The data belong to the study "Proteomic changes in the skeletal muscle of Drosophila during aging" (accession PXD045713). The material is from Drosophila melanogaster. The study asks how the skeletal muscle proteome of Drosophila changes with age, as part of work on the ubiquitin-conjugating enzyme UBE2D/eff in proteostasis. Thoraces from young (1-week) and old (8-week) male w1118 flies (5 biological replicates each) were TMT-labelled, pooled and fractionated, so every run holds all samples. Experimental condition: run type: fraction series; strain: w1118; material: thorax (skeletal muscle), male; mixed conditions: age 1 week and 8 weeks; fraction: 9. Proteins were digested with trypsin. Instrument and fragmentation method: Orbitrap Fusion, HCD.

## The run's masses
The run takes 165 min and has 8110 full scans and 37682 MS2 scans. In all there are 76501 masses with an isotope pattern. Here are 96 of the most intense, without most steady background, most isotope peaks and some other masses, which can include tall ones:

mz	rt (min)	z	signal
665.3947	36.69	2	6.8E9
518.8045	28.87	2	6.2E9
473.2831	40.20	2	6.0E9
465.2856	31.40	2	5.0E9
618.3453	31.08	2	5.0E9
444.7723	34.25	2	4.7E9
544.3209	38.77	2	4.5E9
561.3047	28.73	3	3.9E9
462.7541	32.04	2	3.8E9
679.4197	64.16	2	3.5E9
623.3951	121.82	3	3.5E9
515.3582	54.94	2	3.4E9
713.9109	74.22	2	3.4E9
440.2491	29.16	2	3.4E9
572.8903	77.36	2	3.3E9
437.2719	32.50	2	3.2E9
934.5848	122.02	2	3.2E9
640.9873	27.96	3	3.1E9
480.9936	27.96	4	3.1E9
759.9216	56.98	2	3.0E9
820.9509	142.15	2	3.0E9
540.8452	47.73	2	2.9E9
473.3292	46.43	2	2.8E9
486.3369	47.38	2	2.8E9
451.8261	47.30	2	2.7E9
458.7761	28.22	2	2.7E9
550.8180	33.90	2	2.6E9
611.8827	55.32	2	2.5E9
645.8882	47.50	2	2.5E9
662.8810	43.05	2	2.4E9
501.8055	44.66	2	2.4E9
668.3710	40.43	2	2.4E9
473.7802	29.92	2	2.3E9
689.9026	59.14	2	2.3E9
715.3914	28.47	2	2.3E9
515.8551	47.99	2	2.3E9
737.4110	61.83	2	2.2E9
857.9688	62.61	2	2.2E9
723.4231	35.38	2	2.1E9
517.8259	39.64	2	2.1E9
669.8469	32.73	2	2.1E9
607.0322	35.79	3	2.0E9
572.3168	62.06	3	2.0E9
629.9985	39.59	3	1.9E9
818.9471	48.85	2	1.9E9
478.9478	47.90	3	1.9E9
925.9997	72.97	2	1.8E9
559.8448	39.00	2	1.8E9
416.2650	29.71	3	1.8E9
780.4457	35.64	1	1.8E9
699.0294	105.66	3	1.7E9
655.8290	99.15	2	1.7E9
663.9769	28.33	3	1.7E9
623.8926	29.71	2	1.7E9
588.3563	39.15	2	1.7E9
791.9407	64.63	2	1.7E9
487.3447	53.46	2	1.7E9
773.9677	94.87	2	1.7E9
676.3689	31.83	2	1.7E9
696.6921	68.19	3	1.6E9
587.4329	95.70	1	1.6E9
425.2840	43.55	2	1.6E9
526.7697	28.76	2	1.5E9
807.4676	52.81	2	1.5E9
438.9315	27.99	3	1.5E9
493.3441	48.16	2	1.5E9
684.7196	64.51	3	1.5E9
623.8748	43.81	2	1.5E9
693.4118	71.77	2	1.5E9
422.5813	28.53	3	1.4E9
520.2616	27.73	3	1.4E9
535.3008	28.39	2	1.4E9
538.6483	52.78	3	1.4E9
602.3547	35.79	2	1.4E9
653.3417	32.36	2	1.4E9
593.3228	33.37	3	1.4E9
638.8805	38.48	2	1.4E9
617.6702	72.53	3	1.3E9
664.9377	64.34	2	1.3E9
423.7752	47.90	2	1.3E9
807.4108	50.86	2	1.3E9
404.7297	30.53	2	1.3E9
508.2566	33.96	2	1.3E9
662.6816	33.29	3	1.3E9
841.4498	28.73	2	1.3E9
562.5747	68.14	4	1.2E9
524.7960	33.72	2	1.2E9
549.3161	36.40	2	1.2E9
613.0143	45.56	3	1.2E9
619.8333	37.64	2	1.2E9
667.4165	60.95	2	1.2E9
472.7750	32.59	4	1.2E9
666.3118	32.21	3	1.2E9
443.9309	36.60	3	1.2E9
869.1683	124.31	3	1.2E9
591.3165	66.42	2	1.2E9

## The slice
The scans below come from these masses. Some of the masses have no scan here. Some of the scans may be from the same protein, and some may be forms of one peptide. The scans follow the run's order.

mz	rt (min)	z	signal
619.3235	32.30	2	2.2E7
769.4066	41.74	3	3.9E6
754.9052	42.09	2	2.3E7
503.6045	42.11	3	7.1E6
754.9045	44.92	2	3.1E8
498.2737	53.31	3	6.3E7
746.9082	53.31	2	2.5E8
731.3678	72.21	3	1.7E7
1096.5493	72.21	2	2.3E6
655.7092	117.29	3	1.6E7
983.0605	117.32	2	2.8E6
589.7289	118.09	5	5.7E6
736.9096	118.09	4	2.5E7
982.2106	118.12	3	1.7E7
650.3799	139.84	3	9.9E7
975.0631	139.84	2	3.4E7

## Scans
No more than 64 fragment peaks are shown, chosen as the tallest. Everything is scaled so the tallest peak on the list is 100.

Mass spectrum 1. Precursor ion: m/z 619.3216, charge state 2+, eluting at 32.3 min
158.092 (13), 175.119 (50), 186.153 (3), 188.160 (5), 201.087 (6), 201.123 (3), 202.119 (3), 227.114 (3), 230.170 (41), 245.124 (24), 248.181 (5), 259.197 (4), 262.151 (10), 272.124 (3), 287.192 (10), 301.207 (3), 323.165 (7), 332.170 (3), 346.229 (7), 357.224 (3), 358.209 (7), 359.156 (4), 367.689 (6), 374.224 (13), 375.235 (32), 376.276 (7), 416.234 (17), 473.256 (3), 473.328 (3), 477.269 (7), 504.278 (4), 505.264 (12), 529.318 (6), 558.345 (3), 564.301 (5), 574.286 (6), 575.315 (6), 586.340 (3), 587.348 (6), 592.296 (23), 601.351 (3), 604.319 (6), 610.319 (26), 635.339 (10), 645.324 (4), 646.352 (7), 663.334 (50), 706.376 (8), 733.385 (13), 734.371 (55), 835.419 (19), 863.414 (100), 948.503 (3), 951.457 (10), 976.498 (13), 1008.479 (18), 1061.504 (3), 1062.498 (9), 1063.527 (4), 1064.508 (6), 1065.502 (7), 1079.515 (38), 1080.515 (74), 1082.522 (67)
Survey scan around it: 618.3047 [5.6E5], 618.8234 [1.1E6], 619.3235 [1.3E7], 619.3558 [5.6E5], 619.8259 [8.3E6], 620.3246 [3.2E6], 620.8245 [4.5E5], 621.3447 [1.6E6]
Peptide call: (tmt)-GSMSAAEISR (confidence 99%)
Protein: ADP-ribosylation factor-like 5 (Arl5, Q9VSG8)
Assigned peaks: {"158.092": "y1-NH3", "175.119": "y1", "201.087": "int AE", "201.123": "int IS", "230.170": "tag ion", "245.124": "y2-NH3", "259.197": "a1", "262.151": "y2", "272.124": "int AAE", "287.192": "b1", "346.229": "a2", "357.224": "y3-H2O", "358.209": "y3-NH3", "359.156": "int SAAE", "374.224": "b2", "375.235": "y3", "477.269": "a3", "504.278": "y4", "505.264": "b3", "564.301": "a4", "574.286": "b4-H2O", "575.315": "y5", "592.296": "b4", "610.319": "p-H2O++", "635.339": "a5", "645.324": "b5-H2O", "646.352": "y6", "663.334": "b5", "706.376": "a6", "733.385": "y7", "734.371": "b6", "835.419": "a7", "863.414": "b7", "948.503": "a8", "951.457": "y9", "976.498": "b8", "1063.527": "b9"}

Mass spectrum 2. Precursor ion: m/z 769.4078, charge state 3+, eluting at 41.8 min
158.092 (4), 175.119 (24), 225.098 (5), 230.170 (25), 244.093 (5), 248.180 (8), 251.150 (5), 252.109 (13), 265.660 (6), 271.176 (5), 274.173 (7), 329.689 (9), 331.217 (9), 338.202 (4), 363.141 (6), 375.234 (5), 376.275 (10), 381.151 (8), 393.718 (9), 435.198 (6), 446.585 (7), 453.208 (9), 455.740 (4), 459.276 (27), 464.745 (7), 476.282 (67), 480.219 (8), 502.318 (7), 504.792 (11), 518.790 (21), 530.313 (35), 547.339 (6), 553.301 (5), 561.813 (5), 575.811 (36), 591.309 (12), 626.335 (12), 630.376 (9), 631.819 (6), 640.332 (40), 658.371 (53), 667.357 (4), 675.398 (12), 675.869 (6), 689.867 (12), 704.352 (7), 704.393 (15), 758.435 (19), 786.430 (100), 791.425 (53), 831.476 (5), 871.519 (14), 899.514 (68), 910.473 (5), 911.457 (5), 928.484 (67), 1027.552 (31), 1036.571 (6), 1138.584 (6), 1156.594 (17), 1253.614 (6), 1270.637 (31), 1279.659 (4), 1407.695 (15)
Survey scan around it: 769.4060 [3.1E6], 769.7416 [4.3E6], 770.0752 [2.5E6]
Peptide call: (tmt)-TQAQQLHNEVHSLDTSLR (confidence 99%)
Protein: Exocyst complex component 6 (Sec15, Q9VDE6)
Assigned peaks: {"158.092": "y1-NH3", "175.119": "y1", "225.098": "int HS", "230.170": "tag ion", "244.093": "int NE", "251.150": "int LH", "252.109": "int HN", "271.176": "y2-NH3", "331.217": "b1", "363.141": "int HNE-H2O", "375.234": "y3", "381.151": "int HNE", "453.208": "int EVHS", "455.740": "y8-H2O++", "459.276": "b2", "464.745": "y8++", "476.282": "y4", "480.219": "int HNEV", "502.318": "a3", "518.790": "b7++", "530.313": "b3", "575.811": "b8++", "591.309": "y5", "630.376": "a4", "631.819": "b9-NH3++", "640.332": "b9++", "658.371": "b4", "689.867": "b10++", "704.352": "y12++", "704.393": "y6", "758.435": "a5", "786.430": "b5", "791.425": "y7", "871.519": "a6", "899.514": "b6", "910.473": "y8-H2O", "911.457": "y8-NH3", "928.484": "y8", "1027.552": "y9", "1036.571": "b7", "1138.584": "y10-H2O", "1156.594": "y10", "1253.614": "y11-NH3", "1270.637": "y11", "1279.659": "b9", "1407.695": "y12"}

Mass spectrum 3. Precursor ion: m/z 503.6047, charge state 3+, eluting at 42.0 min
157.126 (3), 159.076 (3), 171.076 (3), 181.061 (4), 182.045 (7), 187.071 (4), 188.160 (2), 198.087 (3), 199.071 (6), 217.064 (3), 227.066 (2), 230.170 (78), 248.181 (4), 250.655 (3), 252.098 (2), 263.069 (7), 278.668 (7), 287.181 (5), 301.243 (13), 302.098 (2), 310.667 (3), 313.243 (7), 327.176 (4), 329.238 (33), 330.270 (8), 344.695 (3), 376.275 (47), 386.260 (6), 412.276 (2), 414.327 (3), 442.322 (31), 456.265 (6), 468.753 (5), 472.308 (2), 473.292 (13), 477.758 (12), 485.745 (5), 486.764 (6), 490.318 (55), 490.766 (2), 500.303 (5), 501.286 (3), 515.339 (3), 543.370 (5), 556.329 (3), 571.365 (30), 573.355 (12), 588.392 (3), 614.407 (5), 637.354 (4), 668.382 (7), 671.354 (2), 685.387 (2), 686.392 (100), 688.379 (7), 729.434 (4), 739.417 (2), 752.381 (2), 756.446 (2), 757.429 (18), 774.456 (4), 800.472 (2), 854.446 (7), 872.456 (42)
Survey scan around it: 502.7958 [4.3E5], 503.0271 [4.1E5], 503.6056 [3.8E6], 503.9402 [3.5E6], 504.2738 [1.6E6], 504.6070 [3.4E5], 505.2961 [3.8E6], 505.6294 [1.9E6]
Peptide call: (tmt)-VLEDADM(ox)NK(tmt) (confidence 99%)
Protein: Endoplasmic reticulum chaperone BiP (Hsc70-3, P29844)
Assigned peaks: {"159.076": "int DA-CO", "187.071": "int DA", "230.170": "tag ion", "263.069": "int DM(ox)", "301.243": "a1", "302.098": "int DAD", "310.667": "y3-NH3++", "329.238": "b1", "376.275": "y1", "414.327": "a2", "442.322": "b2", "472.308": "y2-H2O", "473.292": "y2-NH3", "490.318": "y2", "543.370": "a3", "571.365": "b3", "573.355": "y3-CH4SO", "637.354": "y3", "668.382": "b4-H2O", "686.392": "b4", "688.379": "y4-CH4SO", "729.434": "a5", "739.417": "b5-H2O", "752.381": "y4", "757.429": "b5", "854.446": "b6-H2O", "872.456": "b6"}

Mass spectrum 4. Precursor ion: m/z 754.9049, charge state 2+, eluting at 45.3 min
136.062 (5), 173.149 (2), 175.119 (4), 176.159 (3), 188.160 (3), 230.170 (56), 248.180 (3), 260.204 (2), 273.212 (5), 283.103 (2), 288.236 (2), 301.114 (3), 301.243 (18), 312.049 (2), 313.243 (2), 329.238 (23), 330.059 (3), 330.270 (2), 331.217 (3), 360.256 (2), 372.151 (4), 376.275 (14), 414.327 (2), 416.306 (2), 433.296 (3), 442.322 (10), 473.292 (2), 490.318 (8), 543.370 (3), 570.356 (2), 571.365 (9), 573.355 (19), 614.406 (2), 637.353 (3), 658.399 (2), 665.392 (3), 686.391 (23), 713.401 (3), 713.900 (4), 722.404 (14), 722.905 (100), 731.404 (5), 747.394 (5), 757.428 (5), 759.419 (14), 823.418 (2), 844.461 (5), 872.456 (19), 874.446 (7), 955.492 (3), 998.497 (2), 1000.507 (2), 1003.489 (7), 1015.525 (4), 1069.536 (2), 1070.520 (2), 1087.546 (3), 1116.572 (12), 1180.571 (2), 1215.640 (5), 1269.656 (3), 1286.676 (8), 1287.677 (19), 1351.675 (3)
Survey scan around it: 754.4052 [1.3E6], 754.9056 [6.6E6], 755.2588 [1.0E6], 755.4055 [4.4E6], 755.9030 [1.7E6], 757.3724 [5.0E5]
The same neutral mass as scan 3, in a different charge state, but 3 min later. The peaks in common include scan 3's b2, b3, b4, b5, b6, y1, y2 and y3.
Peptide call: (tmt)-VLEDADM(ox)NK(tmt) (confidence 99%)
Protein: Endoplasmic reticulum chaperone BiP (Hsc70-3, P29844)
Assigned peaks: {"230.170": "tag ion", "301.243": "a1", "329.238": "b1", "376.275": "y1", "414.327": "a2", "442.322": "b2", "473.292": "y2-NH3", "490.318": "y2", "543.370": "a3", "571.365": "b3", "573.355": "y3-CH4SO", "637.353": "y3", "658.399": "a4", "686.391": "b4", "722.905": "p-CH4SO++", "757.428": "b5", "759.419": "y5-CH4SO", "823.418": "y5", "844.461": "a6", "872.456": "b6", "874.446": "y6-CH4SO", "955.492": "b7-CH4SO", "1003.489": "y7-CH4SO", "1069.536": "b8-CH4SO", "1116.572": "y8-CH4SO", "1180.571": "y8"}

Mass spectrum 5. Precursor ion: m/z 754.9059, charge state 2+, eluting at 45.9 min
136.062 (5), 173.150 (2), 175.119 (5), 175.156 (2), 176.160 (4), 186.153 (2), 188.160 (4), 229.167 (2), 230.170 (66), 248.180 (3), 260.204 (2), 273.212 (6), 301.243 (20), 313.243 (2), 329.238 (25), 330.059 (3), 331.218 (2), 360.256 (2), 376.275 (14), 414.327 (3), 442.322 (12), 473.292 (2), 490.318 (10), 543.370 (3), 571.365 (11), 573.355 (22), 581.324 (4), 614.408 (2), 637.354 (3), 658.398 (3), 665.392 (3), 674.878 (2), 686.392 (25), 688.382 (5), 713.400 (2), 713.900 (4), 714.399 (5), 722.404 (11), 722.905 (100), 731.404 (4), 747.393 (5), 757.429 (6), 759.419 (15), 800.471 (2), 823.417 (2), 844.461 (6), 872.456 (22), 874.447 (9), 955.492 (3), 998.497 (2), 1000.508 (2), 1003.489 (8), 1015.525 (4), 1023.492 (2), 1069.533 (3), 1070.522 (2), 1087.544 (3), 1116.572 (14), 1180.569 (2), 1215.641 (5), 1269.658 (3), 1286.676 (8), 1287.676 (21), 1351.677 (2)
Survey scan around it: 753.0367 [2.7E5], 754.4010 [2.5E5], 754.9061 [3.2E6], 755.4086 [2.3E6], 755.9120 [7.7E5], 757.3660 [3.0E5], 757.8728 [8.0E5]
The same precursor as scan 4. Recurring here: that scan's b4, b5, b6, y1, y2, y3, y5 and y8.
Peptide call: (tmt)-VLEDADM(ox)NK(tmt) (confidence 99%)
Protein: Endoplasmic reticulum chaperone BiP (Hsc70-3, P29844)
Assigned peaks: {"230.170": "tag ion", "301.243": "a1", "329.238": "b1", "376.275": "y1", "414.327": "a2", "442.322": "b2", "473.292": "y2-NH3", "490.318": "y2", "543.370": "a3", "571.365": "b3", "573.355": "y3-CH4SO", "637.354": "y3", "658.398": "a4", "686.392": "b4", "688.382": "y4-CH4SO", "722.905": "p-CH4SO++", "757.429": "b5", "759.419": "y5-CH4SO", "823.417": "y5", "844.461": "a6", "872.456": "b6", "874.447": "y6-CH4SO", "955.492": "b7-CH4SO", "1003.489": "y7-CH4SO", "1069.533": "b8-CH4SO", "1116.572": "y8-CH4SO", "1180.569": "y8"}

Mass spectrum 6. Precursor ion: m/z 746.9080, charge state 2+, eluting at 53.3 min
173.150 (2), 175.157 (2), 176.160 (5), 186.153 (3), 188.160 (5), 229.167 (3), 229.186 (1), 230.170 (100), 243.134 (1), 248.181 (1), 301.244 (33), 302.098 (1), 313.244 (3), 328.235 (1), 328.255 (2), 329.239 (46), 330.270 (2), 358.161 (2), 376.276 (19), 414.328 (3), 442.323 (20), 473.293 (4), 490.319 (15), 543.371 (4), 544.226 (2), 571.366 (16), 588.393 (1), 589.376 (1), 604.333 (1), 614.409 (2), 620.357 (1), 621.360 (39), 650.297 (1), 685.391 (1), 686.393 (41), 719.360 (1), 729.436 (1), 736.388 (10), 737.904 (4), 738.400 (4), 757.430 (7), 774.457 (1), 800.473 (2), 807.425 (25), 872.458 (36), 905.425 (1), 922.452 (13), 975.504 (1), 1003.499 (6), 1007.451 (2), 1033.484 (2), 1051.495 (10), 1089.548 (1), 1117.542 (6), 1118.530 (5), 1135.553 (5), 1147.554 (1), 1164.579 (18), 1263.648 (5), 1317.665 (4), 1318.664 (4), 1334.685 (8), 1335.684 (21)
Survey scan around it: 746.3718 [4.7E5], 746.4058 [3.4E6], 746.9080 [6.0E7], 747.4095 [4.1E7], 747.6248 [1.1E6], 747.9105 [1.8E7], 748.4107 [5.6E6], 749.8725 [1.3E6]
Against scan 3, this peptide measures about 15.99 Da lighter. Shared peaks include that scan's b1, b2, b3, b4, b5, b6, y1 and y2. Moved by the same mass: scan 3's y3 to 621.360, y4 to 736.388.
Peptide call: (tmt)-VLEDADMNK(tmt) (confidence 99%)
Protein: Endoplasmic reticulum chaperone BiP (Hsc70-3, P29844)
Assigned peaks: {"230.170": "tag ion", "243.134": "int LE", "301.244": "a1", "302.098": "int DAD", "329.239": "b1", "358.161": "int LED", "376.276": "y1", "414.328": "a2", "442.323": "b2", "473.293": "y2-NH3", "490.319": "y2", "543.371": "a3", "571.366": "b3", "604.333": "y3-NH3", "621.360": "y3", "686.393": "b4", "719.360": "y4-NH3", "729.436": "a5", "736.388": "y4", "737.904": "p-H2O++", "738.400": "p-NH3++", "757.430": "b5", "807.425": "y5", "872.458": "b6", "905.425": "y6-NH3", "922.452": "y6", "975.504": "a7", "1003.499": "b7", "1033.484": "y7-H2O", "1051.495": "y7", "1089.548": "a8", "1117.542": "b8", "1147.554": "y8-NH3", "1164.579": "y8"}

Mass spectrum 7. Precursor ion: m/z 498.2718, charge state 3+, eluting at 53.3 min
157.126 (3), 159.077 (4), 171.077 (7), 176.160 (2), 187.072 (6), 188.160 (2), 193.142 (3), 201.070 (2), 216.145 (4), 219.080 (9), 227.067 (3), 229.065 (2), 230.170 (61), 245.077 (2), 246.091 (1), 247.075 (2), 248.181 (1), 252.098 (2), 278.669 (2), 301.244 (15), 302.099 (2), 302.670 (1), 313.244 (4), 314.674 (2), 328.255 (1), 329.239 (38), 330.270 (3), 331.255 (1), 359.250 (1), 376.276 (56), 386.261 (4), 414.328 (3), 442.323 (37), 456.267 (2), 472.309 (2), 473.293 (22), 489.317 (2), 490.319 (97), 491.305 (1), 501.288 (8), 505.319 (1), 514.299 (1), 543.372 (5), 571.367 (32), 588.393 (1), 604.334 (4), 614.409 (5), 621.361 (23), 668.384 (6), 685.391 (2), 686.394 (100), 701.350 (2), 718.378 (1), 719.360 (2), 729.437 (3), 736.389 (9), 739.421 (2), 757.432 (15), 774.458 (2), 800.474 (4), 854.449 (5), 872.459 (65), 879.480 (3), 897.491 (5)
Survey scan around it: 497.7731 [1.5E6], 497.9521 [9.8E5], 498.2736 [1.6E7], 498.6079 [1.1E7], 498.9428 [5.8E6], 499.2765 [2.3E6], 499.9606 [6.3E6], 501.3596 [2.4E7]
Same neutral mass as scan 6, at another charge and at about the same time. The peaks in common include that scan's b3, b4, b5, b6, y1, y2, y3 and y4.
Peptide call: (tmt)-VLEDADMNK(tmt) (confidence 90%)
Protein: Endoplasmic reticulum chaperone BiP (Hsc70-3, P29844)
Assigned peaks: {"159.077": "int DA-CO", "187.072": "int DA", "219.080": "int DM-CO", "227.067": "int ED-H2O", "230.170": "tag ion", "245.077": "int ED", "246.091": "int MN", "247.075": "int DM", "301.244": "a1", "302.099": "int DAD", "302.670": "y3-NH3++", "329.239": "b1", "359.250": "y1-NH3", "376.276": "y1", "414.328": "a2", "442.323": "b2", "472.309": "y2-H2O", "473.293": "y2-NH3", "490.319": "y2", "543.372": "a3", "571.367": "b3", "604.334": "y3-NH3", "621.361": "y3", "668.384": "b4-H2O", "686.394": "b4", "718.378": "y4-H2O", "719.360": "y4-NH3", "729.437": "a5", "736.389": "y4", "739.421": "b5-H2O", "757.432": "b5", "854.449": "b6-H2O", "872.459": "b6"}

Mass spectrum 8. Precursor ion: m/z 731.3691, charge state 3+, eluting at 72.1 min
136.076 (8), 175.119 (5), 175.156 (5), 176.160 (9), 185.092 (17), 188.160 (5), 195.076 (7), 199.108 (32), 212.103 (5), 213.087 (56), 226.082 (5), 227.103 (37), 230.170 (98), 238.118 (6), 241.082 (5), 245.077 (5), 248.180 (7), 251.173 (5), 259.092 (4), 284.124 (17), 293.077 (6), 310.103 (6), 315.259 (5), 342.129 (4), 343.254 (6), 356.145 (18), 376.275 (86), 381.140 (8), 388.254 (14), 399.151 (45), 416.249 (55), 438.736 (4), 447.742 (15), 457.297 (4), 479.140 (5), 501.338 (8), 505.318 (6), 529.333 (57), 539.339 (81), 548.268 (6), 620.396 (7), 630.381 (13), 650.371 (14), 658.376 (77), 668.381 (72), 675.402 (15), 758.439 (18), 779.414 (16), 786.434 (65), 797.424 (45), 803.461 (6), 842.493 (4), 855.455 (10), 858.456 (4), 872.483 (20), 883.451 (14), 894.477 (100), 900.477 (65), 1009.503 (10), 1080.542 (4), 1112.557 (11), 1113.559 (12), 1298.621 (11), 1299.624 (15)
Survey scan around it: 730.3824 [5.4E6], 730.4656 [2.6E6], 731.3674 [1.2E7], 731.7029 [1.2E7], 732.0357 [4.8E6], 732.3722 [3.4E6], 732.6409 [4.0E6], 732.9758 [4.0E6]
Peptide call: (tmt)-WLEQNPDADPEEYK(tmt) (confidence 99%)
Protein: Endoplasmic reticulum chaperone BiP (Hsc70-3, P29844)
Assigned peaks: {"136.076": "immonium Y", "185.092": "int PD-CO", "199.108": "int PE-CO", "212.103": "int NP", "213.087": "int PD", "227.103": "int PE", "230.170": "tag ion", "241.082": "int EE-H2O", "259.092": "int EE", "284.124": "int PDA", "342.129": "int DPE", "356.145": "int PEE", "376.275": "y1", "388.254": "a1", "399.151": "int PDAD", "416.249": "b1", "438.736": "y5-H2O++", "447.742": "y5++", "501.338": "a2", "529.333": "b2", "539.339": "y2", "630.381": "a3", "650.371": "y3-H2O", "658.376": "b3", "668.381": "y3", "758.439": "a4", "779.414": "y4-H2O", "786.434": "b4", "797.424": "y4", "872.483": "a5", "883.451": "b5-NH3", "894.477": "y5", "900.477": "b5", "1009.503": "y6", "1080.542": "y7", "1112.557": "b7", "1113.559": "b7 isotope", "1298.621": "b9", "1299.624": "b9 isotope"}

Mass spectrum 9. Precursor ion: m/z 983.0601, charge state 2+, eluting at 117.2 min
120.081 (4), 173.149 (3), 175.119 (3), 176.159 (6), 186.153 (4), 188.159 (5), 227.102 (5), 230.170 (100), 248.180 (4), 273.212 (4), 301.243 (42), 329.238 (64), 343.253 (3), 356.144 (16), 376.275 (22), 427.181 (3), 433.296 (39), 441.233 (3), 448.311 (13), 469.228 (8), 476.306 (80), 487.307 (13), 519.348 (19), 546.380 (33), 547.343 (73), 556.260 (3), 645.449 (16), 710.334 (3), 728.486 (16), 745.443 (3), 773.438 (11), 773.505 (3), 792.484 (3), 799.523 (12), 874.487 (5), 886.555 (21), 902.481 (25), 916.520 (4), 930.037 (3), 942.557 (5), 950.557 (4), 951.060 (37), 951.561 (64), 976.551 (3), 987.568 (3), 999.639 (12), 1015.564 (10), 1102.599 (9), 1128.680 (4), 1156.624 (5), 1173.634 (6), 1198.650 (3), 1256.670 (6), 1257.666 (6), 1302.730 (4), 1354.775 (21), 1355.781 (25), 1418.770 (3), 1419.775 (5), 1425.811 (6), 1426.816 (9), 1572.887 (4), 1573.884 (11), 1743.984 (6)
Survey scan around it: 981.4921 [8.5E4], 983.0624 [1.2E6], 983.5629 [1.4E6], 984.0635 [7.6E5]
Peptide call: (tmt)-VFAPEEISAM(ox)VLGK(tmt) (confidence 99%)
Protein: Endoplasmic reticulum chaperone BiP (Hsc70-3, P29844)
Assigned peaks: {"120.081": "immonium F", "227.102": "int PE", "230.170": "tag ion", "301.243": "a1", "329.238": "b1", "356.144": "int PEE", "376.275": "y1", "427.181": "int APEE", "433.296": "y2", "448.311": "a2", "469.228": "int PEEI", "476.306": "b2", "519.348": "a3", "546.380": "y3", "547.343": "b3", "556.260": "int PEEIS", "645.449": "y4", "728.486": "y5-CH4SO", "745.443": "a5", "773.438": "b5", "792.484": "y5", "799.523": "y6-CH4SO", "874.487": "a6", "886.555": "y7-CH4SO", "902.481": "b6", "950.557": "y7", "951.060": "p-CH4SO++", "951.561": "p-CH4SO++ isotope", "987.568": "a7", "999.639": "y8-CH4SO", "1015.564": "b7", "1102.599": "b8", "1128.680": "y9-CH4SO", "1173.634": "b9", "1256.670": "b10-CH4SO", "1257.666": "b10-CH4SO isotope", "1354.775": "y11-CH4SO", "1355.781": "y11-CH4SO isotope", "1418.770": "y11", "1419.775": "y11 isotope", "1425.811": "y12-CH4SO", "1426.816": "y12-CH4SO isotope", "1572.887": "y13-CH4SO"}

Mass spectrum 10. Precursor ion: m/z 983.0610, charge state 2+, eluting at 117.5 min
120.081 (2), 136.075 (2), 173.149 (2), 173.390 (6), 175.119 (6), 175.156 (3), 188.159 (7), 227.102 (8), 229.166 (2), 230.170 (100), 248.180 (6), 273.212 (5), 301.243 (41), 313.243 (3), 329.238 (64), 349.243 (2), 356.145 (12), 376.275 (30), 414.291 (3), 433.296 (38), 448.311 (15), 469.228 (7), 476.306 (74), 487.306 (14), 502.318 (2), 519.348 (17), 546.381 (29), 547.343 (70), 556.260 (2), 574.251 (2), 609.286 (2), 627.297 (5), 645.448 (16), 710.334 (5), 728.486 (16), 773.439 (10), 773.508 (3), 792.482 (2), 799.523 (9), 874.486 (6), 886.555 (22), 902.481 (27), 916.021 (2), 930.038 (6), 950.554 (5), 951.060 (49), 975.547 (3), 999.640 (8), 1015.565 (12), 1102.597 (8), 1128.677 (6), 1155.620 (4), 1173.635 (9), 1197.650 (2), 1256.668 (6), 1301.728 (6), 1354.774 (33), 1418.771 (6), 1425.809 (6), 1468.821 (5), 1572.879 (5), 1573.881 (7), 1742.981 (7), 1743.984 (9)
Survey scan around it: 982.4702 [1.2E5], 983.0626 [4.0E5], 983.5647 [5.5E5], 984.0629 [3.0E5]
The same precursor as scan 9 and at about the same time. Recurring here: scan 9's b9, y1, y2, y3, y4, y5, y7 and y11.
Peptide call: (tmt)-VFAPEEISAM(ox)VLGK(tmt) (confidence 99%)
Protein: Endoplasmic reticulum chaperone BiP (Hsc70-3, P29844)
Assigned peaks: {"120.081": "immonium F", "227.102": "int PE", "230.170": "tag ion", "301.243": "a1", "329.238": "b1", "356.145": "int PEE", "376.275": "y1", "433.296": "y2", "448.311": "a2", "469.228": "int PEEI", "476.306": "b2", "519.348": "a3", "546.381": "y3", "547.343": "b3", "556.260": "int PEEIS", "627.297": "int PEEISA", "645.448": "y4", "728.486": "y5-CH4SO", "773.439": "b5", "792.482": "y5", "799.523": "y6-CH4SO", "874.486": "a6", "886.555": "y7-CH4SO", "902.481": "b6", "950.554": "y7", "951.060": "p-CH4SO++", "999.640": "y8-CH4SO", "1015.565": "b7", "1102.597": "b8", "1128.677": "y9-CH4SO", "1155.620": "b9-H2O", "1173.635": "b9", "1256.668": "b10-CH4SO", "1354.774": "y11-CH4SO", "1418.771": "y11", "1425.809": "y12-CH4SO", "1468.821": "b12-CH4SO", "1572.879": "y13-CH4SO", "1573.881": "y13-CH4SO isotope"}

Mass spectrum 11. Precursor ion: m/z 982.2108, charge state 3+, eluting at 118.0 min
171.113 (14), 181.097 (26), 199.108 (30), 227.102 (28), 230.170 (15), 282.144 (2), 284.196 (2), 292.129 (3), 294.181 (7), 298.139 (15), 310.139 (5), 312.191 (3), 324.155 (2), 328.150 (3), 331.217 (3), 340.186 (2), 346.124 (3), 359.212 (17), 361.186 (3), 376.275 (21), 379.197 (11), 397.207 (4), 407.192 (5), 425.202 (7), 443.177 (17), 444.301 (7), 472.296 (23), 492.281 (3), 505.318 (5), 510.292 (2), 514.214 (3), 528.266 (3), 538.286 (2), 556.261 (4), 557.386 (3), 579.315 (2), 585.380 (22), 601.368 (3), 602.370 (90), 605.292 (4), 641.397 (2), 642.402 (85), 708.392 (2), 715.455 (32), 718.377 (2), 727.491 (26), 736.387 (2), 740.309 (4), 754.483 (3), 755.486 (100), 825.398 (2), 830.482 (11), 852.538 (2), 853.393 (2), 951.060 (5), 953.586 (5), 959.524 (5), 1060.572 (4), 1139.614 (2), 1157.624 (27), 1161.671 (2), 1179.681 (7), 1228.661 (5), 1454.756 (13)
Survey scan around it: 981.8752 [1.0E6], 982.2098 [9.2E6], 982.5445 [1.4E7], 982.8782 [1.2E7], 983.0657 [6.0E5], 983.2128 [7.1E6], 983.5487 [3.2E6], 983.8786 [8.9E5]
Peptide call: (tmt)-EIIGIPEPTPTLPEAPTEDLPEK(tmt) (confidence 99%)
Protein: Charged multivesicular body protein 4 (shrb, Q8T0Q4)
Assigned peaks: {"171.113": "int IG", "181.097": "int PT-H2O", "199.108": "int PT", "227.102": "int PE", "230.170": "tag ion", "284.196": "int IIG", "294.181": "int PTL-H2O", "298.139": "int PEA", "310.139": "int EPT-H2O", "312.191": "int PTL", "324.155": "int PEP", "328.150": "int EPT", "331.217": "a1", "340.186": "int IPE", "346.124": "int TED", "359.212": "b1", "376.275": "y1", "397.207": "int GIPE", "425.202": "int PEPT", "443.177": "int PTED", "444.301": "a2", "472.296": "b2", "505.318": "y2", "510.292": "int PTPTL", "538.286": "int PTLPE", "556.261": "int PTEDL", "557.386": "a3", "579.315": "y8++", "585.380": "b3", "602.370": "y3", "642.402": "b4", "715.455": "y4", "727.491": "a5", "755.486": "b5", "830.482": "y5", "852.538": "b6", "959.524": "y6", "1060.572": "y7", "1139.614": "y8-H2O", "1157.624": "y8", "1161.671": "b9-H2O", "1179.681": "b9", "1228.661": "y9", "1454.756": "y11"}

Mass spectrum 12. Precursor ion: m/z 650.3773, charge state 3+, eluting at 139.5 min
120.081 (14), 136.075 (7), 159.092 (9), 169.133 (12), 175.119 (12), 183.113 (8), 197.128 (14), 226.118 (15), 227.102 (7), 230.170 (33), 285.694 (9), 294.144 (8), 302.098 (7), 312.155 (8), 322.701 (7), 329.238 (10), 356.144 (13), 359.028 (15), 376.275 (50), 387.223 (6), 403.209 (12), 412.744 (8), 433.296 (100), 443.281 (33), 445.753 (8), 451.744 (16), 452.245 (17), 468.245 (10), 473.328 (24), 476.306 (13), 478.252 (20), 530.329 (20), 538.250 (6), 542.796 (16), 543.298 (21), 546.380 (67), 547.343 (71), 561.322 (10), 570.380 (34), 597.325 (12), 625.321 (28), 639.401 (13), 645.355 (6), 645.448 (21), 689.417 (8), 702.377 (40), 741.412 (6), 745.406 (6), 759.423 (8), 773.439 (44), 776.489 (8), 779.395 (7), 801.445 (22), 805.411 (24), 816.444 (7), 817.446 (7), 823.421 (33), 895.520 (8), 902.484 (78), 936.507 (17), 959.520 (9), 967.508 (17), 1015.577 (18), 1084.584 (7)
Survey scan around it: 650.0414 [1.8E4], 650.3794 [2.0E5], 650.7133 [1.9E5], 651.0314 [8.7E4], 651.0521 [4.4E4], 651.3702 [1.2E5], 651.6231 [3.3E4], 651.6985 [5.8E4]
Against scan 9, the neutral mass is about 16.00 Da lighter. Shared peaks include scan 9's b2, b3, b5, b6, y1, y2, y3 and y4. Shifted by that mass: that scan's y5 to 776.489.
Peptide call: (tmt)-VFAPEEISAMVLGK(tmt) (confidence 99%)
Protein: Endoplasmic reticulum chaperone BiP (Hsc70-3, P29844)
Assigned peaks: {"120.081": "immonium F", "227.102": "int PE", "230.170": "tag ion", "329.238": "b1", "356.144": "int PEE", "376.275": "y1", "433.296": "y2", "476.306": "b2", "546.380": "y3", "547.343": "b3", "645.448": "y4", "773.439": "b5", "776.489": "y5", "902.484": "b6", "1084.584": "b8-H2O"}

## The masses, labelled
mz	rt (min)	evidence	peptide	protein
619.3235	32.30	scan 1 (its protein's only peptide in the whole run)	(tmt)-GSMSAAEISR	Arl5 (rests on one peptide)
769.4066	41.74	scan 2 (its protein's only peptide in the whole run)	(tmt)-TQAQQLHNEVHSLDTSLR	Sec15 (rests on one peptide)
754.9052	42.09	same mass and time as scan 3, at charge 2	(tmt)-VLEDADM(ox)NK(tmt)	Hsc70-3
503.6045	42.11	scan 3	(tmt)-VLEDADM(ox)NK(tmt)	Hsc70-3
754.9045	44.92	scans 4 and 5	(tmt)-VLEDADM(ox)NK(tmt)	Hsc70-3
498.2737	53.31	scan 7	(tmt)-VLEDADMNK(tmt)	Hsc70-3
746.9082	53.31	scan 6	(tmt)-VLEDADMNK(tmt)	Hsc70-3
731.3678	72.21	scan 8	(tmt)-WLEQNPDADPEEYK(tmt)	Hsc70-3
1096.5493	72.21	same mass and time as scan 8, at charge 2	(tmt)-WLEQNPDADPEEYK(tmt)	Hsc70-3
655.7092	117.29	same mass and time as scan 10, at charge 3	(tmt)-VFAPEEISAM(ox)VLGK(tmt)	Hsc70-3
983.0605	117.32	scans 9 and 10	(tmt)-VFAPEEISAM(ox)VLGK(tmt)	Hsc70-3
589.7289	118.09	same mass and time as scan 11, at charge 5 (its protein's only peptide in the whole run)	(tmt)-EIIGIPEPTPTLPEAPTEDLPEK(tmt)	shrb (rests on one peptide)
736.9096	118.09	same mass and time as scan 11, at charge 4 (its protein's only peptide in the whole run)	(tmt)-EIIGIPEPTPTLPEAPTEDLPEK(tmt)	shrb (rests on one peptide)
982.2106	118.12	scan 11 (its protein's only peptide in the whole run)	(tmt)-EIIGIPEPTPTLPEAPTEDLPEK(tmt)	shrb (rests on one peptide)
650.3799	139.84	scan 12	(tmt)-VFAPEEISAMVLGK(tmt)	Hsc70-3
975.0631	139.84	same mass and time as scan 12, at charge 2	(tmt)-VFAPEEISAMVLGK(tmt)	Hsc70-3

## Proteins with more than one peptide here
- Scans 3, 4, 5, 6, 7, 8, 9, 10 and 12: 3 peptides of Endoplasmic reticulum chaperone BiP (Hsc70-3, P29844). These scans cover residues 139-152, 345-353 and 604-617 of its 656 residues.